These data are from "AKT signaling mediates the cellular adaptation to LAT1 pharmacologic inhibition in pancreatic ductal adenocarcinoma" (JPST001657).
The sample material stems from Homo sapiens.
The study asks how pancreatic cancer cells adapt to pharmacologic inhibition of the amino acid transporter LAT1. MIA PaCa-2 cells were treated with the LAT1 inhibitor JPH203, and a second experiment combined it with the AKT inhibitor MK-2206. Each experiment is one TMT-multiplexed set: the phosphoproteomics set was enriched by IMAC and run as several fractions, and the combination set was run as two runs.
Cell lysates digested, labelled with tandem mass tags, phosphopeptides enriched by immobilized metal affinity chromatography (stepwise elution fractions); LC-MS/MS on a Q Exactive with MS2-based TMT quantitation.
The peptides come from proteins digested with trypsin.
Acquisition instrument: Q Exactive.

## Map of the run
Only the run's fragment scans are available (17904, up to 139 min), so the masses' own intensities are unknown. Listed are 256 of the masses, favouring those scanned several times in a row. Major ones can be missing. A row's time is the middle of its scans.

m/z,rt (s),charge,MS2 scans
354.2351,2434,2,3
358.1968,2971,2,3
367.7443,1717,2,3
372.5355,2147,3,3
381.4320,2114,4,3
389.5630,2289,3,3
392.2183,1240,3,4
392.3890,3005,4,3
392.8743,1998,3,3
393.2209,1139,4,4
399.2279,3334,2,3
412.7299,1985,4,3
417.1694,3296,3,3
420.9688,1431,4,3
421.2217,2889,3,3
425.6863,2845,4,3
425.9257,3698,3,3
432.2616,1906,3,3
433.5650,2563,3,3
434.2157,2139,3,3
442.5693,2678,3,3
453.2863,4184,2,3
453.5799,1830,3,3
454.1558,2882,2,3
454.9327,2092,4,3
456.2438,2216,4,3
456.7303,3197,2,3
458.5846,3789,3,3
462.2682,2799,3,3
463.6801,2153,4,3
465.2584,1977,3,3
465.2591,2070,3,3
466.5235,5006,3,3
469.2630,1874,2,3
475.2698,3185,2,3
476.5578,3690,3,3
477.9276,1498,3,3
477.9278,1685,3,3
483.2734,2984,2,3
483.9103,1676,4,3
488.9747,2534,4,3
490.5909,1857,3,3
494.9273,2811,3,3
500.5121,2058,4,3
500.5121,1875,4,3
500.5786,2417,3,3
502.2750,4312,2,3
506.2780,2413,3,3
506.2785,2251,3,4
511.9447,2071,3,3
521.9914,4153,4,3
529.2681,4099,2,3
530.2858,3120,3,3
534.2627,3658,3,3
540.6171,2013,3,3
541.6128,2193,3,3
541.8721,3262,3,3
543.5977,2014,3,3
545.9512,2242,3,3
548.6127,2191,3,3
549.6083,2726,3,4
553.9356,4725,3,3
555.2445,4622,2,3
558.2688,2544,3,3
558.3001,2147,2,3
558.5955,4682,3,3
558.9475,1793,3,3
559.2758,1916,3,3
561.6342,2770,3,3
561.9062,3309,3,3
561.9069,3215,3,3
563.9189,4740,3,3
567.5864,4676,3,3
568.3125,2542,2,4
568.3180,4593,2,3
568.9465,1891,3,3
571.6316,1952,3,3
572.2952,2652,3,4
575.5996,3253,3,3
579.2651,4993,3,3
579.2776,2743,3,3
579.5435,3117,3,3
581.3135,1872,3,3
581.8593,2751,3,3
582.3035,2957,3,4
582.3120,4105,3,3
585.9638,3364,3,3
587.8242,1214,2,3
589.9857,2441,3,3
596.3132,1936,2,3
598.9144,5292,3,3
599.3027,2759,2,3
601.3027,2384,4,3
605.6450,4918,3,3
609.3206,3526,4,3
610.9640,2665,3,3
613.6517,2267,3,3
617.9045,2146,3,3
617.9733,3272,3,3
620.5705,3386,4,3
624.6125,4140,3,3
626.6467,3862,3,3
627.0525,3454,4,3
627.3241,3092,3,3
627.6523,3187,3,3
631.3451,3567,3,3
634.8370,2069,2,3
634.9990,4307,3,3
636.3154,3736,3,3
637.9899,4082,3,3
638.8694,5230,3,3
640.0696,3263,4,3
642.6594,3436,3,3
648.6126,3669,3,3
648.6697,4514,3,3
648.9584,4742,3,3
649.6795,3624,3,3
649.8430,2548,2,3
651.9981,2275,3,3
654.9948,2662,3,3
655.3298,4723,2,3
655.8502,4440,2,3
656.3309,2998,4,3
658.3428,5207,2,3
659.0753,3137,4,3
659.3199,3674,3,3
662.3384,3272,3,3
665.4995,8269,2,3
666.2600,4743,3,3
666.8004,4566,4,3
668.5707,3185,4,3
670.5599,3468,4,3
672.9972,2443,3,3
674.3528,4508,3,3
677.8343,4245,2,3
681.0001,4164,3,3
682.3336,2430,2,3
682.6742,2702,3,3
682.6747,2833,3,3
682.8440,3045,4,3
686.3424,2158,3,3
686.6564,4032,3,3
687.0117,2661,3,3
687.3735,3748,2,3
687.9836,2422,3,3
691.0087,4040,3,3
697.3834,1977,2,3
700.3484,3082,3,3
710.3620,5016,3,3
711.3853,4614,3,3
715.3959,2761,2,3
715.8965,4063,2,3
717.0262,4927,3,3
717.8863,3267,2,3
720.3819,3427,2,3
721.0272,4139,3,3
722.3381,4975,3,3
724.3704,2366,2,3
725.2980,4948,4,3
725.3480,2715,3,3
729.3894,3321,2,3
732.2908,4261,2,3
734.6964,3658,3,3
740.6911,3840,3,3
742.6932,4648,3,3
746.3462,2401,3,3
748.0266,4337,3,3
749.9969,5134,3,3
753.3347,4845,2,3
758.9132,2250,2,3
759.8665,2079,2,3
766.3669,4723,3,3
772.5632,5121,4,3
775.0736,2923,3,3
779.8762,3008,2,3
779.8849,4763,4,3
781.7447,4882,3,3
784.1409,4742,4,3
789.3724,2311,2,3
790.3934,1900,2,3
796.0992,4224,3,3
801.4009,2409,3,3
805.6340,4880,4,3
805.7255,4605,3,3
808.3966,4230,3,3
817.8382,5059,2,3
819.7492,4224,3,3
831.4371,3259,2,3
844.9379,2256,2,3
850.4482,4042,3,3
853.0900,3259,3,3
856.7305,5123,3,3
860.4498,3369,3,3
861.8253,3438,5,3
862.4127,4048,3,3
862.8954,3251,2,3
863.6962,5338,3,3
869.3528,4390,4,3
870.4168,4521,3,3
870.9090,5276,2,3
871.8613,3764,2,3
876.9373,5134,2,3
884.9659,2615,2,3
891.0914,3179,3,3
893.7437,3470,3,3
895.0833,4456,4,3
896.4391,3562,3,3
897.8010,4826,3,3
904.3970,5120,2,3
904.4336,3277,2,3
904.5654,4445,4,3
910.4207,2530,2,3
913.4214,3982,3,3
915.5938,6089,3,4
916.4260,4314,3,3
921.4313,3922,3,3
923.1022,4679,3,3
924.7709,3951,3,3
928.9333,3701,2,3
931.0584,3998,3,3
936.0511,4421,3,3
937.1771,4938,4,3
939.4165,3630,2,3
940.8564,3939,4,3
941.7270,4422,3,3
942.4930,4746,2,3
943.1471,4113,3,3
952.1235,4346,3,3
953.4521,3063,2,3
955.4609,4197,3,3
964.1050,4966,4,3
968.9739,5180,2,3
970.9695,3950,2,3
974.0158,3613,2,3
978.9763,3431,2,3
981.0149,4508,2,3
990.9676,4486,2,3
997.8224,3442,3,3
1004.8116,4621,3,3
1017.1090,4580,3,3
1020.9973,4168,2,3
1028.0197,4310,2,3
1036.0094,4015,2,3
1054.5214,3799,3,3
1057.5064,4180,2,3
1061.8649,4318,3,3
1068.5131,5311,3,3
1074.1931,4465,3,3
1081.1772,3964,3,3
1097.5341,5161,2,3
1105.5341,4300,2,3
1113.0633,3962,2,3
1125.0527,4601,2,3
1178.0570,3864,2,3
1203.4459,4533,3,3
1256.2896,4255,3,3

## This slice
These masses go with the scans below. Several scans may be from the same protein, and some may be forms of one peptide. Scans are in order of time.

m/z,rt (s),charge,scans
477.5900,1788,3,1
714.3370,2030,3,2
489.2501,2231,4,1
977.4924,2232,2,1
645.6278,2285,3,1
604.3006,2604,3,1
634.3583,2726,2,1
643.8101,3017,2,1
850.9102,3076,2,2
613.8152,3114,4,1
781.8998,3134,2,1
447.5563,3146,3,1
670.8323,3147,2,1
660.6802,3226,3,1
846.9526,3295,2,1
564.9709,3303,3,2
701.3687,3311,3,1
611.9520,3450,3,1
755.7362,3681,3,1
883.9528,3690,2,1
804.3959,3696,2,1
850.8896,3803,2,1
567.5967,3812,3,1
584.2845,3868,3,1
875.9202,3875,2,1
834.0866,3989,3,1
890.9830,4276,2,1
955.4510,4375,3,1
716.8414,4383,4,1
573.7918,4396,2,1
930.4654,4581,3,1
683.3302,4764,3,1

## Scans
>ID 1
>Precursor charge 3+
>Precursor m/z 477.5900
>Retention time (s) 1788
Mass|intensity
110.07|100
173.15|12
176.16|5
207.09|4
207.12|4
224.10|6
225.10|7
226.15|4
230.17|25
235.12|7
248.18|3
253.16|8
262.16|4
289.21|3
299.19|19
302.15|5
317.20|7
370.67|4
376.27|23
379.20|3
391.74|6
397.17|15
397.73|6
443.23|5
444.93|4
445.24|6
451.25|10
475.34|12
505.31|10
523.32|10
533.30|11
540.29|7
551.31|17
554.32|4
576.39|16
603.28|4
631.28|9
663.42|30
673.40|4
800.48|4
Fragment matches: 110.07 is imm(H) | 207.09 is internal HS-H2O | 207.12 is internal PH-CO | 225.10 is internal HS | 230.17 is intact tag | 235.12 is internal PH | 376.27 is y(1) | 379.20 is b(5)-H3PO4^2+ | 391.74 is y(5)-H2O^2+ | 397.17 is b(1) | 444.93 is parent-H3PO4^3+ | 475.34 is y(2) | 533.30 is b(3)-H3PO4 | 576.39 is y(3) | 603.28 is a(3) | 631.28 is b(3) | 663.42 is y(4) | 800.48 is y(5)
ID: [TMT6plex]-S[Phospho]PHHSTVK[TMT6plex] (near certain)
Source protein: Smad nuclear-interacting protein 1 (SNIP1, Q8TAD8)

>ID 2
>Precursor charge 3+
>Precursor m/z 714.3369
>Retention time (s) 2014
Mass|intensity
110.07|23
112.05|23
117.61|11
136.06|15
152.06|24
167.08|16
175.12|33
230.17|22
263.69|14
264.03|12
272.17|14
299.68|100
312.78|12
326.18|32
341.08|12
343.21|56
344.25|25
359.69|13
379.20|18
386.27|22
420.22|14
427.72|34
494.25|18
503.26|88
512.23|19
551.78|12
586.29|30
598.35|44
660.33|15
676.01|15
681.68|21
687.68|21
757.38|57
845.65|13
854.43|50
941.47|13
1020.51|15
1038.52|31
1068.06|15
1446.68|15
Fragment matches: 110.07 is imm(H) | 175.12 is y(1) | 230.17 is intact tag | 299.68 is b(3)^2+ | 326.18 is y(3)-NH3 | 343.21 is y(3) | 359.69 is b(4)-NH3^2+ | 379.20 is y(7)^2+ | 386.27 is b(1) | 427.72 is y(8)^2+ | 503.26 is b(8)-H3PO4^2+ | 512.23 is internal PPTSE | 551.78 is b(9)-H3PO4^2+ | 598.35 is b(3) | 660.33 is y(6) | 681.68 is parent-H3PO4^3+ | 757.38 is y(7) | 854.43 is y(8) | 941.47 is y(9) | 1020.51 is y(10)-H2O | 1038.52 is y(10)
ID: [TMT6plex]-RPDHSGGS[Phospho]PSPPTSEPAR (very likely) / [TMT6plex]-RPDHS[Phospho]GGSPSPPTSEPAR (long shot)
These differ only in where the modification sits.
Source protein: Smad nuclear-interacting protein 1 (SNIP1, Q8TAD8)

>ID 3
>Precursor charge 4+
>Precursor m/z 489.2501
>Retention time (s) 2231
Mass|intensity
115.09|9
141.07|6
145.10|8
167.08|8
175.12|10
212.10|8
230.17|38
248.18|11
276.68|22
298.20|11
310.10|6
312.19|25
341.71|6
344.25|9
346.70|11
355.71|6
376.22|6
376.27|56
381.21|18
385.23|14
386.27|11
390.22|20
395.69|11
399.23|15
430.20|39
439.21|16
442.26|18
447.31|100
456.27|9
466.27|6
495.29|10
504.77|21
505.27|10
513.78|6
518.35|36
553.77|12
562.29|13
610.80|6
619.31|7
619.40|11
Fragment matches: 212.10 is internal PN | 230.17 is intact tag | 276.68 is b(3)-H3PO4^2+ | 312.19 is b(4)-H3PO4^2+ | 355.71 is b(5)-H3PO4^2+ | 376.27 is y(1) | 386.27 is b(1) | 395.69 is b(5)-H2O^2+ | 399.23 is b(6)-H3PO4^2+ | 439.21 is b(6)-H2O^2+ | 447.31 is y(2) | 504.77 is b(8)-H3PO4^2+ | 518.35 is y(3) | 562.29 is b(9)-H3PO4^2+ | 619.31 is b(10)-H3PO4^2+ | 619.40 is y(4)
ID: [TMT6plex]-RPS[Phospho]ASSPNN[Deamidated]NTAAK[TMT6plex] (toss-up) / [TMT6plex]-RPS[Phospho]ASSPN[Deamidated]NNTAAK[TMT6plex] (long shot) / [TMT6plex]-RPS[Phospho]ASSPNNN[Deamidated]TAAK[TMT6plex] (long shot)
Source protein: Lysine-specific demethylase PHF2 (PHF2, O75151)

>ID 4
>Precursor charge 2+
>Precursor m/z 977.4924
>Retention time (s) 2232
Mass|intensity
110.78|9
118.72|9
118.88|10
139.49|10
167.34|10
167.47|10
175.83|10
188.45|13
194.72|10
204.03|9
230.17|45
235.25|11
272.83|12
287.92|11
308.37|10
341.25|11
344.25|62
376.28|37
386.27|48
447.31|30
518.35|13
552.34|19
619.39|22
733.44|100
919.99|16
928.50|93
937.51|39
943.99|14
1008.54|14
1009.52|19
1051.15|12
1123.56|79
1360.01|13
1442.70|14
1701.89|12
Fragment matches: 230.17 is intact tag | 376.28 is y(1) | 386.27 is b(1) | 447.31 is y(2) | 518.35 is y(3) | 552.34 is b(3)-H3PO4 | 619.39 is y(4) | 733.44 is y(5) | 928.50 is parent-H3PO4^2+ | 1008.54 is b(8)-H3PO4 | 1123.56 is b(9)-H3PO4
ID: [TMT6plex]-RPS[Phospho]ASSPNN[Deamidated]NTAAK[TMT6plex] (very likely)
Source protein: Lysine-specific demethylase PHF2 (PHF2, O75151)

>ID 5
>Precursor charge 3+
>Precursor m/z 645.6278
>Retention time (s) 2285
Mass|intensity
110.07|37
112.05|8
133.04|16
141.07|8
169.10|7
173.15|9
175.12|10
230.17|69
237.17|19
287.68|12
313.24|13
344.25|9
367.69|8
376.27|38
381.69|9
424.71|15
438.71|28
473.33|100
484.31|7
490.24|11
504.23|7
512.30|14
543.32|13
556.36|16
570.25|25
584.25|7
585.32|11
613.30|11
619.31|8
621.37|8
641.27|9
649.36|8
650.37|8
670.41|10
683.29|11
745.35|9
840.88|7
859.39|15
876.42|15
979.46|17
Fragment matches: 133.04 is imm(C(cam)) | 230.17 is intact tag | 237.17 is y(2)^2+ | 376.27 is y(1) | 381.69 is b(4)^2+ | 438.71 is b(5)^2+ | 473.33 is y(2) | 504.23 is b(6)^2+ | 556.36 is y(3)-H3PO4 | 584.25 is b(7)^2+ | 585.32 is b(3)-NH3 | 641.27 is b(8)^2+ | 670.41 is y(4)-H3PO4 | 745.35 is b(4)-NH3 | 859.39 is b(5)-NH3 | 876.42 is b(5)
ID: [TMT6plex]-RSEC[Carbamidomethyl]NMC[Carbamidomethyl]NT[Phospho]PK[TMT6plex] (near certain)
Source protein: Zinc finger Ran-binding domain-containing protein 2 (ZRANB2, O95218)

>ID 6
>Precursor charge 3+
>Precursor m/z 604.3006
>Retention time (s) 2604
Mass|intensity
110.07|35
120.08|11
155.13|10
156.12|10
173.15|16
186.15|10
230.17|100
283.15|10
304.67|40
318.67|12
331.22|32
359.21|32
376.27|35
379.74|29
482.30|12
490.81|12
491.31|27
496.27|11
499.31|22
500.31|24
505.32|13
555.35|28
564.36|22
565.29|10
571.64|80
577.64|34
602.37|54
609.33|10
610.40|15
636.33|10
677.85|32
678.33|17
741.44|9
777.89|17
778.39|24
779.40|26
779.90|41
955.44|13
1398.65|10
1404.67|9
Fragment matches: 110.07 is imm(H) | 120.08 is imm(F) | 230.17 is intact tag | 283.15 is b(3)-H3PO4^2+ | 318.67 is b(4)-H3PO4^2+ | 331.22 is a(1) | 359.21 is b(1) | 376.27 is y(1) | 379.74 is y(4)^2+ | 496.27 is b(2) | 505.32 is y(2) | 565.29 is b(3)-H3PO4 | 571.64 is parent-H3PO4^3+ | 602.37 is y(3) | 609.33 is y(9)-H3PO4^2+ | 636.33 is b(4)-H3PO4 | 677.85 is y(10)-H3PO4^2+ | 741.44 is y(4)-NH3 | 955.44 is b(7)-H3PO4
ID: [TMT6plex]-EHS[Phospho]AFGDRPEK[TMT6plex] (near certain)
Source protein: Protein transport protein Sec16A (SEC16A, O15027)

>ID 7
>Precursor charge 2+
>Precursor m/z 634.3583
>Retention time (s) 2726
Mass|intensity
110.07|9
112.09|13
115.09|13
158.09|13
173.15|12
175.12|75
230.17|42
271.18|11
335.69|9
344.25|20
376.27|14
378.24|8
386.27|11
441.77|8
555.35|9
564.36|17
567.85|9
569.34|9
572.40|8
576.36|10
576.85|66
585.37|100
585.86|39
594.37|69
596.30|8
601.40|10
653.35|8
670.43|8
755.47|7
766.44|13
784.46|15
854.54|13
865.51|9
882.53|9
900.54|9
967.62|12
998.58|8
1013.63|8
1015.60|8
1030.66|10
Fragment matches: 112.09 is imm(R-NH3) | 158.09 is y(1)-NH3 | 175.12 is y(1) | 230.17 is intact tag | 271.18 is y(2)-NH3 | 335.69 is b(4)-H3PO4^2+ | 386.27 is b(1) | 441.77 is b(6)-H3PO4^2+ | 569.34 is b(3)-H3PO4 | 585.37 is parent-H3PO4^2+ | 601.40 is y(5) | 670.43 is y(6)-H3PO4 | 784.46 is y(7)-H3PO4 | 882.53 is b(6)-H3PO4
ID: [TMT6plex]-RNS[Phospho]TIVLR (very likely)
Source protein: Neuron navigator 1 (NAV1, Q8NEY1)

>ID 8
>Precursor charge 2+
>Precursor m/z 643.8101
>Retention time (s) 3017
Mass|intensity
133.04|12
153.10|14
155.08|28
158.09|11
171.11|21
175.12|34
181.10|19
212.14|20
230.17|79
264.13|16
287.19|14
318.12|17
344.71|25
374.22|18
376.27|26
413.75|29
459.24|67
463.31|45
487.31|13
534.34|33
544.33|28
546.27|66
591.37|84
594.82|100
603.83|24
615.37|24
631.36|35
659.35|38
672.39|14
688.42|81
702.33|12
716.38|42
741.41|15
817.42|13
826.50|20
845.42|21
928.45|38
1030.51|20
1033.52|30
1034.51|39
Fragment matches: 133.04 is imm(C(cam)) | 158.09 is y(1)-NH3 | 175.12 is y(1) | 230.17 is intact tag | 287.19 is b(1) | 318.12 is y(2)-NH3 | 374.22 is b(2) | 487.31 is b(3) | 544.33 is b(4) | 594.82 is parent-H3PO4^2+ | 615.37 is b(5) | 672.39 is b(6) | 702.33 is y(7)-H3PO4 | 741.41 is b(7)-H3PO4
ID: [TMT6plex]-GSLGAGS[Phospho]LC[Carbamidomethyl]R (near certain)
Source protein: Partitioning defective 6 homolog gamma (PARD6G, Q9BYG4)

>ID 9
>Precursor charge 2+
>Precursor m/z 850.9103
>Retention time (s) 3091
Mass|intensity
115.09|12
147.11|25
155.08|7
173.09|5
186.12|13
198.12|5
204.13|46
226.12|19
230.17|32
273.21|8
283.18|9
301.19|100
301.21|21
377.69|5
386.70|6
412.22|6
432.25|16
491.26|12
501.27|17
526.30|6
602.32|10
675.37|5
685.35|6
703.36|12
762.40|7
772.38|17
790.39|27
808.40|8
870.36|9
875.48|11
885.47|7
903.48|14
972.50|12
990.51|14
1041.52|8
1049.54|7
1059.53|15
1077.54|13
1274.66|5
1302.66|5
Fragment matches: none
ID: not identified

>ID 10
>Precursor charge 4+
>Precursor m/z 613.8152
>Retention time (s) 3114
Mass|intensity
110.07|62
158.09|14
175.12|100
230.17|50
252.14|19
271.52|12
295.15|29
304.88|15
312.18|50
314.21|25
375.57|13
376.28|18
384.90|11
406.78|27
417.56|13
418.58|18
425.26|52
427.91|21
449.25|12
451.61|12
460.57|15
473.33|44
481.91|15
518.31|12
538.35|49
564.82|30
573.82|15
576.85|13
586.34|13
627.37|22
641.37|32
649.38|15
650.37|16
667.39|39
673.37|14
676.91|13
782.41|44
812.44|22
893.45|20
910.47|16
Fragment matches: 110.07 is imm(H) | 158.09 is y(1)-NH3 | 175.12 is y(1) | 230.17 is intact tag | 295.15 is y(2)-NH3 | 312.18 is y(2) | 406.78 is b(3)-H3PO4^2+ | 425.26 is y(3) | 481.91 is b(7)^3+ | 538.35 is y(4) | 649.38 is y(5)-H2O | 667.39 is y(5) | 673.37 is b(7)-H3PO4^2+ | 782.41 is y(6) | 910.47 is y(7)
ID: [TMT6plex]-RK[TMT6plex]S[Phospho]QM[Oxidation]EEVQDELIHR (near certain)
Source protein: Epidermal growth factor receptor kinase substrate 8 (EPS8, Q12929)

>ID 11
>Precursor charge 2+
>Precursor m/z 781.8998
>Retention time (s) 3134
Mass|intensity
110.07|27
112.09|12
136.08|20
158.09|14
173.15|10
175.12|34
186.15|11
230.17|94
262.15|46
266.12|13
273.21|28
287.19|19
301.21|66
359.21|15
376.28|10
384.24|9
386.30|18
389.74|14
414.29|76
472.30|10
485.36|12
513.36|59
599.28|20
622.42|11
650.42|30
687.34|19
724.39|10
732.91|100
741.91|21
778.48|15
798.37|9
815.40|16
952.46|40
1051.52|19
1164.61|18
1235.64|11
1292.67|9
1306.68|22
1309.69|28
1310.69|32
Fragment matches: 110.07 is imm(H) | 112.09 is imm(R-NH3) | 158.09 is y(1)-NH3 | 175.12 is y(1) | 230.17 is intact tag | 262.15 is y(2) | 266.12 is internal HQ | 273.21 is a(1) | 301.21 is b(1) | 386.30 is a(2) | 389.74 is b(5)^2+ | 414.29 is b(2) | 485.36 is a(3) | 513.36 is b(3) | 622.42 is a(4) | 650.42 is b(4) | 687.34 is y(6)-H3PO4 | 732.91 is parent-H3PO4^2+ | 778.48 is b(5) | 815.40 is y(7)-H3PO4 | 952.46 is y(8)-H3PO4 | 1051.52 is y(9)-H3PO4 | 1164.61 is y(10)-H3PO4
ID: [TMT6plex]-ALVHQLS[Phospho]NESR (very likely)
Source protein: Oxysterol-binding protein-related protein 3 (OSBPL3, Q9H4L5)

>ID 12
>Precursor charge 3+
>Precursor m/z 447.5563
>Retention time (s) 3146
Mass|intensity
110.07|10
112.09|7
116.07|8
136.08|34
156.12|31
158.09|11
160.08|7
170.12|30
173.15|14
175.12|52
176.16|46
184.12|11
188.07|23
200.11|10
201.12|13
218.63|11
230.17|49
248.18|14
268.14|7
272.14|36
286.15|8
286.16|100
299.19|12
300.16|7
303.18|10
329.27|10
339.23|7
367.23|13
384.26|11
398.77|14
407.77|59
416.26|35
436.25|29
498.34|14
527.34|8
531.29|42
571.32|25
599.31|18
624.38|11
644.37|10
Fragment matches: 110.07 is imm(H) | 112.09 is imm(R-NH3) | 136.08 is imm(Y) | 158.09 is y(1)-NH3 | 175.12 is y(1) | 184.12 is b(1)^2+ | 218.63 is b(2)-H3PO4^2+ | 230.17 is intact tag | 286.15 is y(2)-NH3 | 300.16 is b(3)-H3PO4^2+ | 303.18 is y(2) | 339.23 is a(1) | 367.23 is b(1) | 416.26 is y(3) | 436.25 is b(2)-H3PO4 | 531.29 is y(4) | 599.31 is b(3)-H3PO4 | 644.37 is y(5)
ID: [TMT6plex]-HS[Phospho]YIDLQR (near certain)
Source protein: Protein FAM171A1 (FAM171A1, Q5VUB5)

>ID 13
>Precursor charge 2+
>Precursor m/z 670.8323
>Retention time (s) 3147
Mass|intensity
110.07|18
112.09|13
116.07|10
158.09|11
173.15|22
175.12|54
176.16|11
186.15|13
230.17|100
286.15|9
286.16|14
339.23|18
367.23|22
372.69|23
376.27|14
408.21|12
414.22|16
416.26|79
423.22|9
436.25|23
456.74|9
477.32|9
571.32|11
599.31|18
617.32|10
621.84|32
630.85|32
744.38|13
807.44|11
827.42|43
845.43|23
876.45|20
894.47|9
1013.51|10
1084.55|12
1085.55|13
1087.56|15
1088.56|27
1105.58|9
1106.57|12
Same neutral mass as scan 12, at another charge and at about the same time. Shared peaks include scan 12's b(1), y(1) and y(3).
Fragment matches: 110.07 is imm(H) | 112.09 is imm(R-NH3) | 158.09 is y(1)-NH3 | 175.12 is y(1) | 230.17 is intact tag | 286.15 is y(2)-NH3 | 339.23 is a(1) | 367.23 is b(1) | 414.22 is b(5)-H3PO4^2+ | 416.26 is y(3) | 436.25 is b(2)-H3PO4 | 599.31 is b(3)-H3PO4 | 621.84 is parent-H3PO4^2+ | 807.44 is y(6) | 827.42 is b(5)-H3PO4 | 876.45 is y(7)-H3PO4
ID: [TMT6plex]-HS[Phospho]YIDLQR (near certain)
Source protein: Protein FAM171A1 (FAM171A1, Q5VUB5)

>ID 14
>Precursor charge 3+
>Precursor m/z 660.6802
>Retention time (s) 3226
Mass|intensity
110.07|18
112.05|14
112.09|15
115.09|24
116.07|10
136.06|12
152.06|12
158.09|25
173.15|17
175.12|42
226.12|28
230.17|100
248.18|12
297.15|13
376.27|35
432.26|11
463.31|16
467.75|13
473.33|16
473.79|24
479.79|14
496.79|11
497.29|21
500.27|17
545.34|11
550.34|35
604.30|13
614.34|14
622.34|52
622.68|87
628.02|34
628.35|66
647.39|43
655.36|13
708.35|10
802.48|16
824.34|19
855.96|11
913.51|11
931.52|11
Fragment matches: 112.09 is imm(R-NH3) | 158.09 is y(1)-NH3 | 175.12 is y(1) | 230.17 is intact tag | 432.26 is y(4) | 545.34 is y(5) | 628.02 is parent-H3PO4^3+ | 628.35 is parent-H3PO4^3+ isotope | 802.48 is y(8) | 913.51 is y(9)-H2O | 931.52 is y(9)
ID: [TMT6plex]-GRAPS[Phospho]RDEGSLLLGSR (very likely)
Source protein: Leucine-rich repeat-containing protein 41 (LRRC41, Q15345)

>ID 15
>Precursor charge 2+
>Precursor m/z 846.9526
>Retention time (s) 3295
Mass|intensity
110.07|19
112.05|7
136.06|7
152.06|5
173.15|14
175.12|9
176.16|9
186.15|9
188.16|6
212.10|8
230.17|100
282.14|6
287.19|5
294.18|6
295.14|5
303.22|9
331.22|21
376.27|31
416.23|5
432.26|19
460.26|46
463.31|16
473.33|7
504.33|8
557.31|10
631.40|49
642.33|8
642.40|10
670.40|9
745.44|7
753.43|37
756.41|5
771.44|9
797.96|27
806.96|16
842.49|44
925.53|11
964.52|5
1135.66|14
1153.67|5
Fragment matches: 212.10 is internal PN | 230.17 is intact tag | 303.22 is a(1) | 331.22 is b(1) | 376.27 is y(1) | 432.26 is a(2) | 460.26 is b(2) | 463.31 is y(2) | 557.31 is b(3) | 631.40 is y(4) | 642.40 is a(4) | 670.40 is b(4) | 745.44 is y(5) | 753.43 is b(5)-H3PO4 | 797.96 is parent-H3PO4^2+ | 842.49 is y(6) | 925.53 is y(7)-H3PO4 | 964.52 is b(7)-H3PO4 | 1135.66 is y(9)-H3PO4
ID: [TMT6plex]-TEPLT[Phospho]PNPASK[TMT6plex] (near certain)
Source protein: Chromodomain-helicase-DNA-binding protein 9 (CHD9, Q3L8U1)

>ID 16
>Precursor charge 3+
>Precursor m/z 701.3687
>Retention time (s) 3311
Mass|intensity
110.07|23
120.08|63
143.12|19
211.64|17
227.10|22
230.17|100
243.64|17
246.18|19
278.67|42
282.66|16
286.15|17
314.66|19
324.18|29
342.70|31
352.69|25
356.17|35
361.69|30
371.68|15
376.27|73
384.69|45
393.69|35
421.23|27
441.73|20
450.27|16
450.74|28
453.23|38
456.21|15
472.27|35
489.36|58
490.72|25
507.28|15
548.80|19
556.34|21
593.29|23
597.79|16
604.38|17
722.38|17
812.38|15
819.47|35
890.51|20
Fragment matches: 230.17 is intact tag | 278.67 is b(3)-H3PO4^2+ | 342.70 is b(4)-H3PO4^2+ | 376.27 is y(1) | 450.74 is b(6)-H3PO4^2+ | 456.21 is b(5)^2+ | 489.36 is y(2) | 490.72 is b(6)-H2O^2+ | 507.28 is b(7)-H3PO4^2+ | 556.34 is b(3)-H3PO4 | 597.79 is b(8)-H2O^2+ | 604.38 is y(3) | 819.47 is y(6) | 890.51 is y(7)
ID: [TMT6plex]-RST[Phospho]QESLTAGGTDLK[TMT6plex] (likely) / [TMT6plex]-RS[Phospho]TQESLTAGGTDLK[TMT6plex] (long shot)
These differ only in where the modification sits.
Source protein: Leucine-rich repeat-containing protein 41 (LRRC41, Q15345)

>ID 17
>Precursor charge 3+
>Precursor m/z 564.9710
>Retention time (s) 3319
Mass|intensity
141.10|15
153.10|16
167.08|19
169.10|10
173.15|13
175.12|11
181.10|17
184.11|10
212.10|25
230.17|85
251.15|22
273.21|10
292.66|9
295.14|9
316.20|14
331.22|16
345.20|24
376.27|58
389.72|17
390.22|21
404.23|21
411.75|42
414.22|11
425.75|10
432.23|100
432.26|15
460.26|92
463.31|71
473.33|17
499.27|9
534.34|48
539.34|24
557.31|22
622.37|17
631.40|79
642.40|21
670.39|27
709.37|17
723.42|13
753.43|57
Same neutral mass as scan 15, at another charge and at about the same time. Shared peaks include that scan's b(1), b(2), b(3), b(4), y(1), y(2) and y(4).
Fragment matches: 141.10 is internal PA-CO | 169.10 is internal PA | 184.11 is internal PN-CO | 212.10 is internal PN | 230.17 is intact tag | 316.20 is y(4)^2+ | 331.22 is b(1) | 376.27 is y(1) | 432.26 is a(2) | 460.26 is b(2) | 463.31 is y(2) | 534.34 is y(3) | 557.31 is b(3) | 631.40 is y(4) | 642.40 is a(4) | 670.39 is b(4) | 753.43 is b(5)-H3PO4
ID: [TMT6plex]-TEPLT[Phospho]PNPASK[TMT6plex] (near certain)
Source protein: Chromodomain-helicase-DNA-binding protein 9 (CHD9, Q3L8U1)

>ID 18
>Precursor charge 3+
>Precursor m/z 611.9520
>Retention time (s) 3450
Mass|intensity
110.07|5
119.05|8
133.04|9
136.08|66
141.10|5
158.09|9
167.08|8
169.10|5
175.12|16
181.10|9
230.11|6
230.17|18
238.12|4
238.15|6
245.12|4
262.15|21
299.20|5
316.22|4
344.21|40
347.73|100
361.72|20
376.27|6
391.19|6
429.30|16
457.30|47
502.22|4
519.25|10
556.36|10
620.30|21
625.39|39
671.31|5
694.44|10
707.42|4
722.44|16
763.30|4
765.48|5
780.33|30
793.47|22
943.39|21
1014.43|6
Fragment matches: 133.04 is imm(C(cam)) | 136.08 is imm(Y) | 141.10 is internal PA-CO | 158.09 is y(1)-NH3 | 169.10 is internal PA | 175.12 is y(1) | 230.11 is internal TQ | 230.17 is intact tag | 245.12 is y(2)-NH3 | 262.15 is y(2) | 316.22 is a(1) | 344.21 is b(1) | 391.19 is y(3) | 429.30 is a(2) | 457.30 is b(2) | 502.22 is y(4)-NH3 | 519.25 is y(4) | 556.36 is b(3) | 620.30 is y(5) | 625.39 is b(4)-H3PO4 | 722.44 is b(5)-H3PO4 | 763.30 is y(6)-NH3 | 780.33 is y(6) | 793.47 is b(6)-H3PO4 | 943.39 is y(7) | 1014.43 is y(8)
ID: [TMT6plex]-NLVS[Phospho]PAYC[Carbamidomethyl]TQESR (near certain)
Source protein: Gamma-taxilin (TXLNG, Q9NUQ3)

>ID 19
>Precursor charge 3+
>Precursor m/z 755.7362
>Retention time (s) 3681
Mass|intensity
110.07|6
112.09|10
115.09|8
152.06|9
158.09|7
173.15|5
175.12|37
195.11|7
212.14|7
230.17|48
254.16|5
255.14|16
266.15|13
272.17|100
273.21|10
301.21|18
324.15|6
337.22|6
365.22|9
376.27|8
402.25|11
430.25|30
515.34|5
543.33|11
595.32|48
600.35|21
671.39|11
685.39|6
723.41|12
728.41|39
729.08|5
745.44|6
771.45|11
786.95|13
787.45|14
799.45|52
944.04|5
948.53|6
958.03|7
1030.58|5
Fragment matches: none
ID: not identified

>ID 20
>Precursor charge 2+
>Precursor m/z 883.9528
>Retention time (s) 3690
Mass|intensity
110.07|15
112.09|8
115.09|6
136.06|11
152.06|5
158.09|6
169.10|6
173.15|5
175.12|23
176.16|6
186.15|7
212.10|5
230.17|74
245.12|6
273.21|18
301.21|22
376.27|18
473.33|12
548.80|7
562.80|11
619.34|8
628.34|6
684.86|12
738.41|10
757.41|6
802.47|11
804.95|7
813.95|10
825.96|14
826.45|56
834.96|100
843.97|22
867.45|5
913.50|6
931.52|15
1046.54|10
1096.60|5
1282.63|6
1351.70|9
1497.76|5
Compared with scan 14, the neutral mass is about 213.13 Da lighter. The peaks in common include scan 14's y(1), y(8) and y(9).
Fragment matches: 112.09 is imm(R-NH3) | 158.09 is y(1)-NH3 | 175.12 is y(1) | 230.17 is intact tag | 245.12 is y(2)-NH3 | 273.21 is a(1) | 301.21 is b(1) | 562.80 is b(9)-H3PO4^2+ | 619.34 is b(10)-H3PO4^2+ | 684.86 is y(13)-H3PO4^2+ | 738.41 is b(5)-H3PO4 | 802.47 is y(8) | 834.96 is parent-H3PO4^2+ | 867.45 is b(6)-H3PO4 | 913.50 is y(9)-H2O | 931.52 is y(9) | 1046.54 is y(10)
ID: [TMT6plex]-APS[Phospho]RDEGSLLLGSR (near certain)
Source protein: Leucine-rich repeat-containing protein 41 (LRRC41, Q15345)

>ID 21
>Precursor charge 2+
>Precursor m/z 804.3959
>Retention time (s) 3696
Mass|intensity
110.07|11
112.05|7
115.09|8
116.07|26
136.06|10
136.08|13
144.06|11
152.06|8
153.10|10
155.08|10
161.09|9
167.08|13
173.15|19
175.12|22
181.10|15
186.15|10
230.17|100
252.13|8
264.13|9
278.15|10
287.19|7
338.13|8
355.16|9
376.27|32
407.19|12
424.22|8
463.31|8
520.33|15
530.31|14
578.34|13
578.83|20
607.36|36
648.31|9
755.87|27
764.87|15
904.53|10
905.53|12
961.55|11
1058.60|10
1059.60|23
Fragment matches: none
ID: no confident match

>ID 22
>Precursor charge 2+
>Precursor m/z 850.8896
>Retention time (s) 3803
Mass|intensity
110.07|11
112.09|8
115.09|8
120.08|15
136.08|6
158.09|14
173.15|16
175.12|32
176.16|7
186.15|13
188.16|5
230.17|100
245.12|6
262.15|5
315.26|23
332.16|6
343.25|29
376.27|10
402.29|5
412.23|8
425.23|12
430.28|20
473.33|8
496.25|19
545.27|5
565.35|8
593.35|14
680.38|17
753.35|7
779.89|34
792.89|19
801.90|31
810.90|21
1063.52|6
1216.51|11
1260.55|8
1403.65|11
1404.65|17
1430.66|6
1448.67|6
Fragment matches: 112.09 is imm(R-NH3) | 120.08 is imm(F) | 136.08 is imm(Y) | 158.09 is y(1)-NH3 | 175.12 is y(1) | 230.17 is intact tag | 245.12 is y(2)-NH3 | 262.15 is y(2) | 315.26 is a(1) | 332.16 is y(3)-NH3 | 343.25 is b(1) | 402.29 is a(2) | 430.28 is b(2) | 496.25 is y(4) | 565.35 is a(3) | 593.35 is b(3) | 680.38 is b(4) | 753.35 is y(6) | 801.90 is parent-H3PO4^2+ | 1260.55 is y(11)-H3PO4
ID: [TMT6plex]-LSYSTS[Phospho]QEFSSR (likely) / [TMT6plex]-LSYST[Phospho]SQEFSSR (long shot)
These differ only in where the modification sits.
Source protein: Protein FAM171A1 (FAM171A1, Q5VUB5)

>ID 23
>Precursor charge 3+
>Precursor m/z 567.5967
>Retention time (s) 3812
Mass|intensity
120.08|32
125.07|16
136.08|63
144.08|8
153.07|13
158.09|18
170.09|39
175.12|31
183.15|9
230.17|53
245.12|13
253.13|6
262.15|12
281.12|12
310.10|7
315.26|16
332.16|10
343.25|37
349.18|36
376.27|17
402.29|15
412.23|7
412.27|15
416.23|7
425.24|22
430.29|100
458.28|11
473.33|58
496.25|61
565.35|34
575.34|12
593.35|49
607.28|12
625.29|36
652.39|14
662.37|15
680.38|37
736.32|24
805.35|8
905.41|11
Fragment matches: 120.08 is imm(F) | 136.08 is imm(Y) | 158.09 is y(1)-NH3 | 175.12 is y(1) | 230.17 is intact tag | 245.12 is y(2)-NH3 | 262.15 is y(2) | 315.26 is a(1) | 332.16 is y(3)-NH3 | 343.25 is b(1) | 349.18 is y(3) | 402.29 is a(2) | 412.27 is b(2)-H2O | 430.29 is b(2) | 496.25 is y(4) | 565.35 is a(3) | 575.34 is b(3)-H2O | 593.35 is b(3) | 607.28 is y(5)-H2O | 625.29 is y(5) | 652.39 is a(4) | 662.37 is b(4)-H2O | 680.38 is b(4) | 736.32 is y(6)-NH3
ID: [TMT6plex]-LSYSTS[Phospho]QEFSSR (very likely) / [TMT6plex]-LSYST[Phospho]SQEFSSR (long shot)
These differ only in where the modification sits.
Source protein: Protein FAM171A1 (FAM171A1, Q5VUB5)

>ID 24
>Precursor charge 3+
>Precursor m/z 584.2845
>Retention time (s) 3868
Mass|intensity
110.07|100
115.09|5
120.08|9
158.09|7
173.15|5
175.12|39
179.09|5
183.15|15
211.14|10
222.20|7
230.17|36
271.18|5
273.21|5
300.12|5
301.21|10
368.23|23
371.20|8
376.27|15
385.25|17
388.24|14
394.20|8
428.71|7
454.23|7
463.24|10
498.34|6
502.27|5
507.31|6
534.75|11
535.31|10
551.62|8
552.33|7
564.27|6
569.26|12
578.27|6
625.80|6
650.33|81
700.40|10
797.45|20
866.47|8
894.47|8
Fragment matches: 110.07 is imm(H) | 120.08 is imm(F) | 158.09 is y(1)-NH3 | 175.12 is y(1) | 183.15 is internal LP-CO | 211.14 is internal LP | 230.17 is intact tag | 271.18 is y(2)-NH3 | 273.21 is a(1) | 300.12 is internal PDS | 301.21 is b(1) | 368.23 is y(3)-NH3 | 385.25 is y(3) | 388.24 is b(2) | 394.20 is b(5)^2+ | 428.71 is b(6)-H3PO4^2+ | 498.34 is y(4) | 502.27 is y(9)-H3PO4^2+ | 507.31 is a(3) | 534.75 is b(8)-H3PO4^2+ | 535.31 is b(3) | 551.62 is parent-H3PO4^3+ | 578.27 is b(9)-H3PO4^2+ | 650.33 is b(4) | 700.40 is y(6) | 797.45 is y(7) | 866.47 is y(8)-H3PO4
ID: [TMT6plex]-ASFDHS[Phospho]PDSLPLR (near certain)
Source protein: Lysine-specific histone demethylase 2 (KDM1B, Q8NB78)

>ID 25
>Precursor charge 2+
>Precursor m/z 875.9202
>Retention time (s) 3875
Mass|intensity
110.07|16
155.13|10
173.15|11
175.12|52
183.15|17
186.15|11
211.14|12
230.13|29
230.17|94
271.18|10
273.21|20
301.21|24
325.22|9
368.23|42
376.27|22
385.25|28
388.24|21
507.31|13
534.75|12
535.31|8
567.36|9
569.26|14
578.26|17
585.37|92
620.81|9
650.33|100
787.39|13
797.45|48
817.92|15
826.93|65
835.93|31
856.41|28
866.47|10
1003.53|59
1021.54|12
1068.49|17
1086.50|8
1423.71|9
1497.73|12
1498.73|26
The same neutral mass as scan 24, in a different charge state and at about the same time. Recurring here: that scan's b(1), b(2), b(3), b(4), y(1), y(3) and y(7).
Fragment matches: 110.07 is imm(H) | 175.12 is y(1) | 183.15 is internal LP-CO | 211.14 is internal LP | 230.17 is intact tag | 271.18 is y(2)-NH3 | 273.21 is a(1) | 301.21 is b(1) | 368.23 is y(3)-NH3 | 385.25 is y(3) | 388.24 is b(2) | 507.31 is a(3) | 534.75 is b(8)-H3PO4^2+ | 535.31 is b(3) | 567.36 is y(5)-H2O | 578.26 is b(9)-H3PO4^2+ | 585.37 is y(5) | 650.33 is b(4) | 787.39 is b(5) | 797.45 is y(7) | 826.93 is parent-H3PO4^2+ | 856.41 is b(6)-H3PO4 | 866.47 is y(8)-H3PO4 | 1003.53 is y(9)-H3PO4 | 1068.49 is b(8)-H3PO4
ID: [TMT6plex]-ASFDHS[Phospho]PDSLPLR (near certain)
Source protein: Lysine-specific histone demethylase 2 (KDM1B, Q8NB78)

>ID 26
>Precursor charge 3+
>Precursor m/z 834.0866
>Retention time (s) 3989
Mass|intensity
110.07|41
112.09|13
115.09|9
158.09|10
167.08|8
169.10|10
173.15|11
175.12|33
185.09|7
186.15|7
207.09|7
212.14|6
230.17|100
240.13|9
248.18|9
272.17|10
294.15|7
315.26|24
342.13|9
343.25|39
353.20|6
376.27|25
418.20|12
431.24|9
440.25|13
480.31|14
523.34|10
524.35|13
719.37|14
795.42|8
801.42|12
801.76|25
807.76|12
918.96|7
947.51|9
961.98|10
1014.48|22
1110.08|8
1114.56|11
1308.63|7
Fragment matches: 110.07 is imm(H) | 112.09 is imm(R-NH3) | 158.09 is y(1)-NH3 | 175.12 is y(1) | 230.17 is intact tag | 315.26 is a(1) | 343.25 is b(1) | 418.20 is y(3) | 480.31 is b(2) | 719.37 is y(12)^2+ | 801.42 is parent-H3PO4^3+ | 801.76 is parent-H3PO4^3+ isotope | 918.96 is y(16)-NH3^2+ | 961.98 is y(17)-H3PO4^2+ | 1014.48 is y(8)
ID: [TMT6plex]-LHS[Phospho]SSLELGPRPLEQENER (long shot) / [TMT6plex]-LHSS[Phospho]SLELGPRPLEQENER (long shot) / [TMT6plex]-LHSSS[Phospho]LELGPRPLEQENER (long shot)
These differ only in where the modification sits.
Source protein: Cerebellar degeneration-related protein 2-like (CDR2L, Q86X02)

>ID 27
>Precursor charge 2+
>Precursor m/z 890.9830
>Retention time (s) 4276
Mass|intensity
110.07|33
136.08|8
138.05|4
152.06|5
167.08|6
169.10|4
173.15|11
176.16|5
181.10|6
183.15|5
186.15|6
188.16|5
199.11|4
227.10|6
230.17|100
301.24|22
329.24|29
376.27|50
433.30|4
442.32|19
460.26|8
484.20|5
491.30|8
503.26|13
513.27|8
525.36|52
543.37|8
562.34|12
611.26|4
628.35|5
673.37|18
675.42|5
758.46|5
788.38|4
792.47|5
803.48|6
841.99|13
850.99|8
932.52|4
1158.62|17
Fragment matches: 199.11 is internal PE-CO | 227.10 is internal PE | 230.17 is intact tag | 301.24 is a(1) | 329.24 is b(1) | 376.27 is y(1) | 442.32 is b(2) | 484.20 is internal PEEQ | 491.30 is y(2) | 525.36 is b(3)-H3PO4 | 562.34 is y(3) | 675.42 is y(4) | 803.48 is y(5) | 841.99 is parent-H3PO4^2+ | 932.52 is y(6) | 1158.62 is y(8)
ID: [TMT6plex]-VLT[Phospho]PEEQLADK[TMT6plex] (near certain)
Source protein: Eukaryotic translation initiation factor 3 subunit J (EIF3J, O75822)

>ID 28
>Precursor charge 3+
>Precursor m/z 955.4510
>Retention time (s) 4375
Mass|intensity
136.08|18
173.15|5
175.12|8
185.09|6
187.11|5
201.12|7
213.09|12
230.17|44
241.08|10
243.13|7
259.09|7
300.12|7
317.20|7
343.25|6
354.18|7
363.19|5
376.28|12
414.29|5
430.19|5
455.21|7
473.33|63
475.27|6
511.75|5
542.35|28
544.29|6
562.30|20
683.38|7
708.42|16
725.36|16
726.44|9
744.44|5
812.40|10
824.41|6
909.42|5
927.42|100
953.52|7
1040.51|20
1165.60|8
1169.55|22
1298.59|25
Fragment matches: 136.08 is imm(Y) | 185.09 is internal PS | 213.09 is internal PD | 230.17 is intact tag | 241.08 is internal EE-H2O | 243.13 is internal IE | 259.09 is internal EE | 300.12 is internal PDS | 317.20 is b(1) | 376.28 is y(1) | 473.33 is y(2) | 475.27 is b(3) | 542.35 is y(3)-H3PO4 | 544.29 is b(4)-H2O | 562.30 is b(4) | 725.36 is b(5) | 726.44 is y(5)-H3PO4 | 812.40 is b(6) | 824.41 is y(5) | 909.42 is b(7)-H2O | 927.42 is b(7) | 1040.51 is b(8) | 1169.55 is b(9) | 1298.59 is b(10)
ID: [TMT6plex]-SASSYSDIEEIATPDSSAPSS[Phospho]PK[TMT6plex] (very likely)
Source protein: Neuron navigator 1 (NAV1, Q8NEY1)

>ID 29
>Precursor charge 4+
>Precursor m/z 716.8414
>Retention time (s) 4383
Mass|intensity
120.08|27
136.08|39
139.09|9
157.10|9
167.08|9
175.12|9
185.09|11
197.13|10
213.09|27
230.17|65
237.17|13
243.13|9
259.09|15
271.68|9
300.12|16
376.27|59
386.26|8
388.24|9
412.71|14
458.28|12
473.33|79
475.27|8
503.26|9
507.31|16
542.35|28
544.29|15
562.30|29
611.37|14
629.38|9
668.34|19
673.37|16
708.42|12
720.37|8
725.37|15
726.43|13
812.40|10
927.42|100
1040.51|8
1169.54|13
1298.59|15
Same neutral mass as scan 28, at another charge and at about the same time. The peaks in common include scan 28's b(5), b(6), b(7), b(8), b(9), b(10), y(1) and y(2).
Fragment matches: 136.08 is imm(Y) | 157.10 is internal PS-CO | 167.08 is internal PS-H2O | 185.09 is internal PS | 213.09 is internal PD | 230.17 is intact tag | 237.17 is y(2)^2+ | 243.13 is internal IE | 259.09 is internal EE | 271.68 is y(3)-H3PO4^2+ | 300.12 is internal PDS | 376.27 is y(1) | 388.24 is b(2) | 412.71 is y(5)^2+ | 473.33 is y(2) | 475.27 is b(3) | 542.35 is y(3)-H3PO4 | 544.29 is b(4)-H2O | 562.30 is b(4) | 629.38 is y(4)-H3PO4 | 725.37 is b(5) | 726.43 is y(5)-H3PO4 | 812.40 is b(6) | 927.42 is b(7) | 1040.51 is b(8) | 1169.54 is b(9) | 1298.59 is b(10)
ID: [TMT6plex]-SASSYSDIEEIATPDSSAPSS[Phospho]PK[TMT6plex] (near certain)
Source protein: Neuron navigator 1 (NAV1, Q8NEY1)

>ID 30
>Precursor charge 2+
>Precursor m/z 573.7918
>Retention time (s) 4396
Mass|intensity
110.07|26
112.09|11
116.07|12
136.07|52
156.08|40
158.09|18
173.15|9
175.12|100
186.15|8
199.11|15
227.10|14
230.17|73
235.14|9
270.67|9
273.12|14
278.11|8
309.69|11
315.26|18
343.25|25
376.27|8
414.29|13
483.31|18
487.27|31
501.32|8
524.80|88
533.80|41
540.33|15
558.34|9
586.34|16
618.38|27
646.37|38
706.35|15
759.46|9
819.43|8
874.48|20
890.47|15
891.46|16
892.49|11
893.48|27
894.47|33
Fragment matches: 112.09 is imm(R-NH3) | 136.07 is imm(Y) | 158.09 is y(1)-NH3 | 175.12 is y(1) | 230.17 is intact tag | 273.12 is y(2)-NH3 | 315.26 is a(1) | 343.25 is b(1) | 414.29 is b(2) | 483.31 is b(3)-H3PO4 | 524.80 is parent-H3PO4^2+ | 646.37 is b(4)-H3PO4 | 706.35 is y(6)-H3PO4 | 759.46 is b(5)-H3PO4 | 874.48 is b(6)-H3PO4
ID: [TMT6plex]-LAS[Phospho]YLDR (near certain)
Source protein: Keratin, type I cytoskeletal 18 (KRT18, P05783) (or a close relative)

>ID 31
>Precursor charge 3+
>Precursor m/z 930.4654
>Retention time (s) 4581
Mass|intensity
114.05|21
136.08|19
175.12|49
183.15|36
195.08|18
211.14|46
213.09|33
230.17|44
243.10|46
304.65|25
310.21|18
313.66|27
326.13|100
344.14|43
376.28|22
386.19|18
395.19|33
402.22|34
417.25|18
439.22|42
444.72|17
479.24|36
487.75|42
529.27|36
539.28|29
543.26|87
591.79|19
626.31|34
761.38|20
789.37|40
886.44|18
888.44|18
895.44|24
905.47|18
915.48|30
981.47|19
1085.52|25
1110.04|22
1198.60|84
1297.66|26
Fragment matches: 136.08 is imm(Y) | 175.12 is y(1) | 183.15 is internal PL-CO | 211.14 is internal PL | 230.17 is intact tag | 304.65 is b(4)-H2O^2+ | 310.21 is internal PLV | 313.66 is b(4)^2+ | 386.19 is b(5)-H2O^2+ | 395.19 is b(5)^2+ | 402.22 is b(2) | 417.25 is y(3) | 444.72 is b(6)^2+ | 479.24 is b(7)-H3PO4^2+ | 529.27 is y(4)-NH3 | 539.28 is b(3) | 543.26 is b(8)-H3PO4^2+ | 591.79 is b(9)-H3PO4^2+ | 626.31 is b(4) | 761.38 is a(5) | 789.37 is b(5) | 888.44 is b(6) | 915.48 is y(7) | 1085.52 is b(8)-H3PO4 | 1198.60 is y(10) | 1297.66 is y(11)
ID: [TMT6plex]-GDHSYVS[Phospho]QPLVVPADQQLEIER (near certain)
Source protein: Protein FAM171A1 (FAM171A1, Q5VUB5)

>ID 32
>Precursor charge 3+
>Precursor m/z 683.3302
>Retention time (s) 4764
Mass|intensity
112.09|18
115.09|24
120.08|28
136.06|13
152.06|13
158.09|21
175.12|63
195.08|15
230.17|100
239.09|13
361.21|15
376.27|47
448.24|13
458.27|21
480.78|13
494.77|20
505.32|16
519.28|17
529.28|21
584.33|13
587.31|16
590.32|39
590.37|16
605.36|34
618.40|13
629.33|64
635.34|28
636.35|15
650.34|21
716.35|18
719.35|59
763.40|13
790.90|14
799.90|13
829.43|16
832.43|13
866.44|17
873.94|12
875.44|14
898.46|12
Fragment matches: 112.09 is imm(R-NH3) | 158.09 is y(1)-NH3 | 175.12 is y(1) | 230.17 is intact tag | 361.21 is b(1) | 448.24 is b(2) | 458.27 is y(4)-CH4SO | 494.77 is b(7)^2+ | 519.28 is b(3) | 529.28 is b(8)-H3PO4^2+ | 587.31 is y(5)-CH4SO | 590.32 is b(4) | 650.34 is b(10)-H3PO4^2+ | 716.35 is y(12)-H3PO4^2+ | 719.35 is b(5) | 829.43 is y(7)-CH4SO | 832.43 is b(6)
ID: [TMT6plex]-MSAAELRS[Phospho]LEEM[Oxidation]SLR (very likely)
Source protein: Unconventional myosin-XVIIIa (MYO18A, Q92614)

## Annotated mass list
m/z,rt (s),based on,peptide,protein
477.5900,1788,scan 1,[TMT6plex]-S[Phospho]PHHSTVK[TMT6plex],SNIP1
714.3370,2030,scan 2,[TMT6plex]-RPDHSGGS[Phospho]PSPPTSEPAR (site uncertain),SNIP1
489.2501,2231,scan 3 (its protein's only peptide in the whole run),[TMT6plex]-RPS[Phospho]ASSPNN[Deamidated]NTAAK[TMT6plex] (uncertain),PHF2 (rests on one peptide)
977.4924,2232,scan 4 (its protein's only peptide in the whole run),[TMT6plex]-RPS[Phospho]ASSPNN[Deamidated]NTAAK[TMT6plex],PHF2 (rests on one peptide)
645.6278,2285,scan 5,[TMT6plex]-RSEC[Carbamidomethyl]NMC[Carbamidomethyl]NT[Phospho]PK[TMT6plex],ZRANB2
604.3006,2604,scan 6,[TMT6plex]-EHS[Phospho]AFGDRPEK[TMT6plex],SEC16A
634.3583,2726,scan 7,[TMT6plex]-RNS[Phospho]TIVLR,NAV1
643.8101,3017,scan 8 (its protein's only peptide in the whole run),[TMT6plex]-GSLGAGS[Phospho]LC[Carbamidomethyl]R,PARD6G (rests on one peptide)
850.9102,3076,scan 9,unlabelled,-
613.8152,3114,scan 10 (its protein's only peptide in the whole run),[TMT6plex]-RK[TMT6plex]S[Phospho]QM[Oxidation]EEVQDELIHR,EPS8 (rests on one peptide)
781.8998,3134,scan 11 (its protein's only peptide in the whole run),[TMT6plex]-ALVHQLS[Phospho]NESR,OSBPL3 (rests on one peptide)
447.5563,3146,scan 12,[TMT6plex]-HS[Phospho]YIDLQR,FAM171A1
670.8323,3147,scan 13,[TMT6plex]-HS[Phospho]YIDLQR,FAM171A1
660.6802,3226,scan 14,[TMT6plex]-GRAPS[Phospho]RDEGSLLLGSR,LRRC41
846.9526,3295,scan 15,[TMT6plex]-TEPLT[Phospho]PNPASK[TMT6plex],CHD9
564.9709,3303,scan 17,[TMT6plex]-TEPLT[Phospho]PNPASK[TMT6plex],CHD9
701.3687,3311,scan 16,[TMT6plex]-RST[Phospho]QESLTAGGTDLK[TMT6plex] (site uncertain),LRRC41
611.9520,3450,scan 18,[TMT6plex]-NLVS[Phospho]PAYC[Carbamidomethyl]TQESR,TXLNG
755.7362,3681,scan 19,unlabelled,-
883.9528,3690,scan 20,[TMT6plex]-APS[Phospho]RDEGSLLLGSR,LRRC41
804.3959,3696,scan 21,unlabelled,-
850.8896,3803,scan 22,[TMT6plex]-LSYSTS[Phospho]QEFSSR (site uncertain),FAM171A1
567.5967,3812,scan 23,[TMT6plex]-LSYSTS[Phospho]QEFSSR (site uncertain),FAM171A1
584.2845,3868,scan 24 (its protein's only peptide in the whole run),[TMT6plex]-ASFDHS[Phospho]PDSLPLR,KDM1B (rests on one peptide)
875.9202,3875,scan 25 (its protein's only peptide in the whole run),[TMT6plex]-ASFDHS[Phospho]PDSLPLR,KDM1B (rests on one peptide)
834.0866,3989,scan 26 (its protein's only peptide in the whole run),[TMT6plex]-LHS[Phospho]SSLELGPRPLEQENER (site uncertain),CDR2L (rests on one peptide)
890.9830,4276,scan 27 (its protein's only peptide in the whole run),[TMT6plex]-VLT[Phospho]PEEQLADK[TMT6plex],EIF3J (rests on one peptide)
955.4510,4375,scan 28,[TMT6plex]-SASSYSDIEEIATPDSSAPSS[Phospho]PK[TMT6plex],NAV1
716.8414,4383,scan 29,[TMT6plex]-SASSYSDIEEIATPDSSAPSS[Phospho]PK[TMT6plex],NAV1
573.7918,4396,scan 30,[TMT6plex]-LAS[Phospho]YLDR,KRT18 (or a close relative)
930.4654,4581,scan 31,[TMT6plex]-GDHSYVS[Phospho]QPLVVPADQQLEIER,FAM171A1
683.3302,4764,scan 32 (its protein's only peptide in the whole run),[TMT6plex]-MSAAELRS[Phospho]LEEM[Oxidation]SLR,MYO18A (rests on one peptide)

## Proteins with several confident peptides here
- Scans 1 and 2: 2 peptides of Smad nuclear-interacting protein 1 (SNIP1, Q8TAD8). These scans cover residues 45-62 and 99-106 of its 396 residues.
- Scans 7, 28 and 29: 2 peptides of Neuron navigator 1 (NAV1, Q8NEY1). These scans cover residues 450-457 and 1233-1255 of its 1877 residues.
- Scans 12, 13, 22, 23 and 31: 3 peptides of Protein FAM171A1 (FAM171A1, Q5VUB5). These scans cover residues 417-428, 592-613 and 722-729 of its 890 residues.
- Scans 14, 16 and 20: 3 peptides of Leucine-rich repeat-containing protein 41 (LRRC41, Q15345). These scans cover residues 272-287 and 325-339 of its 812 residues.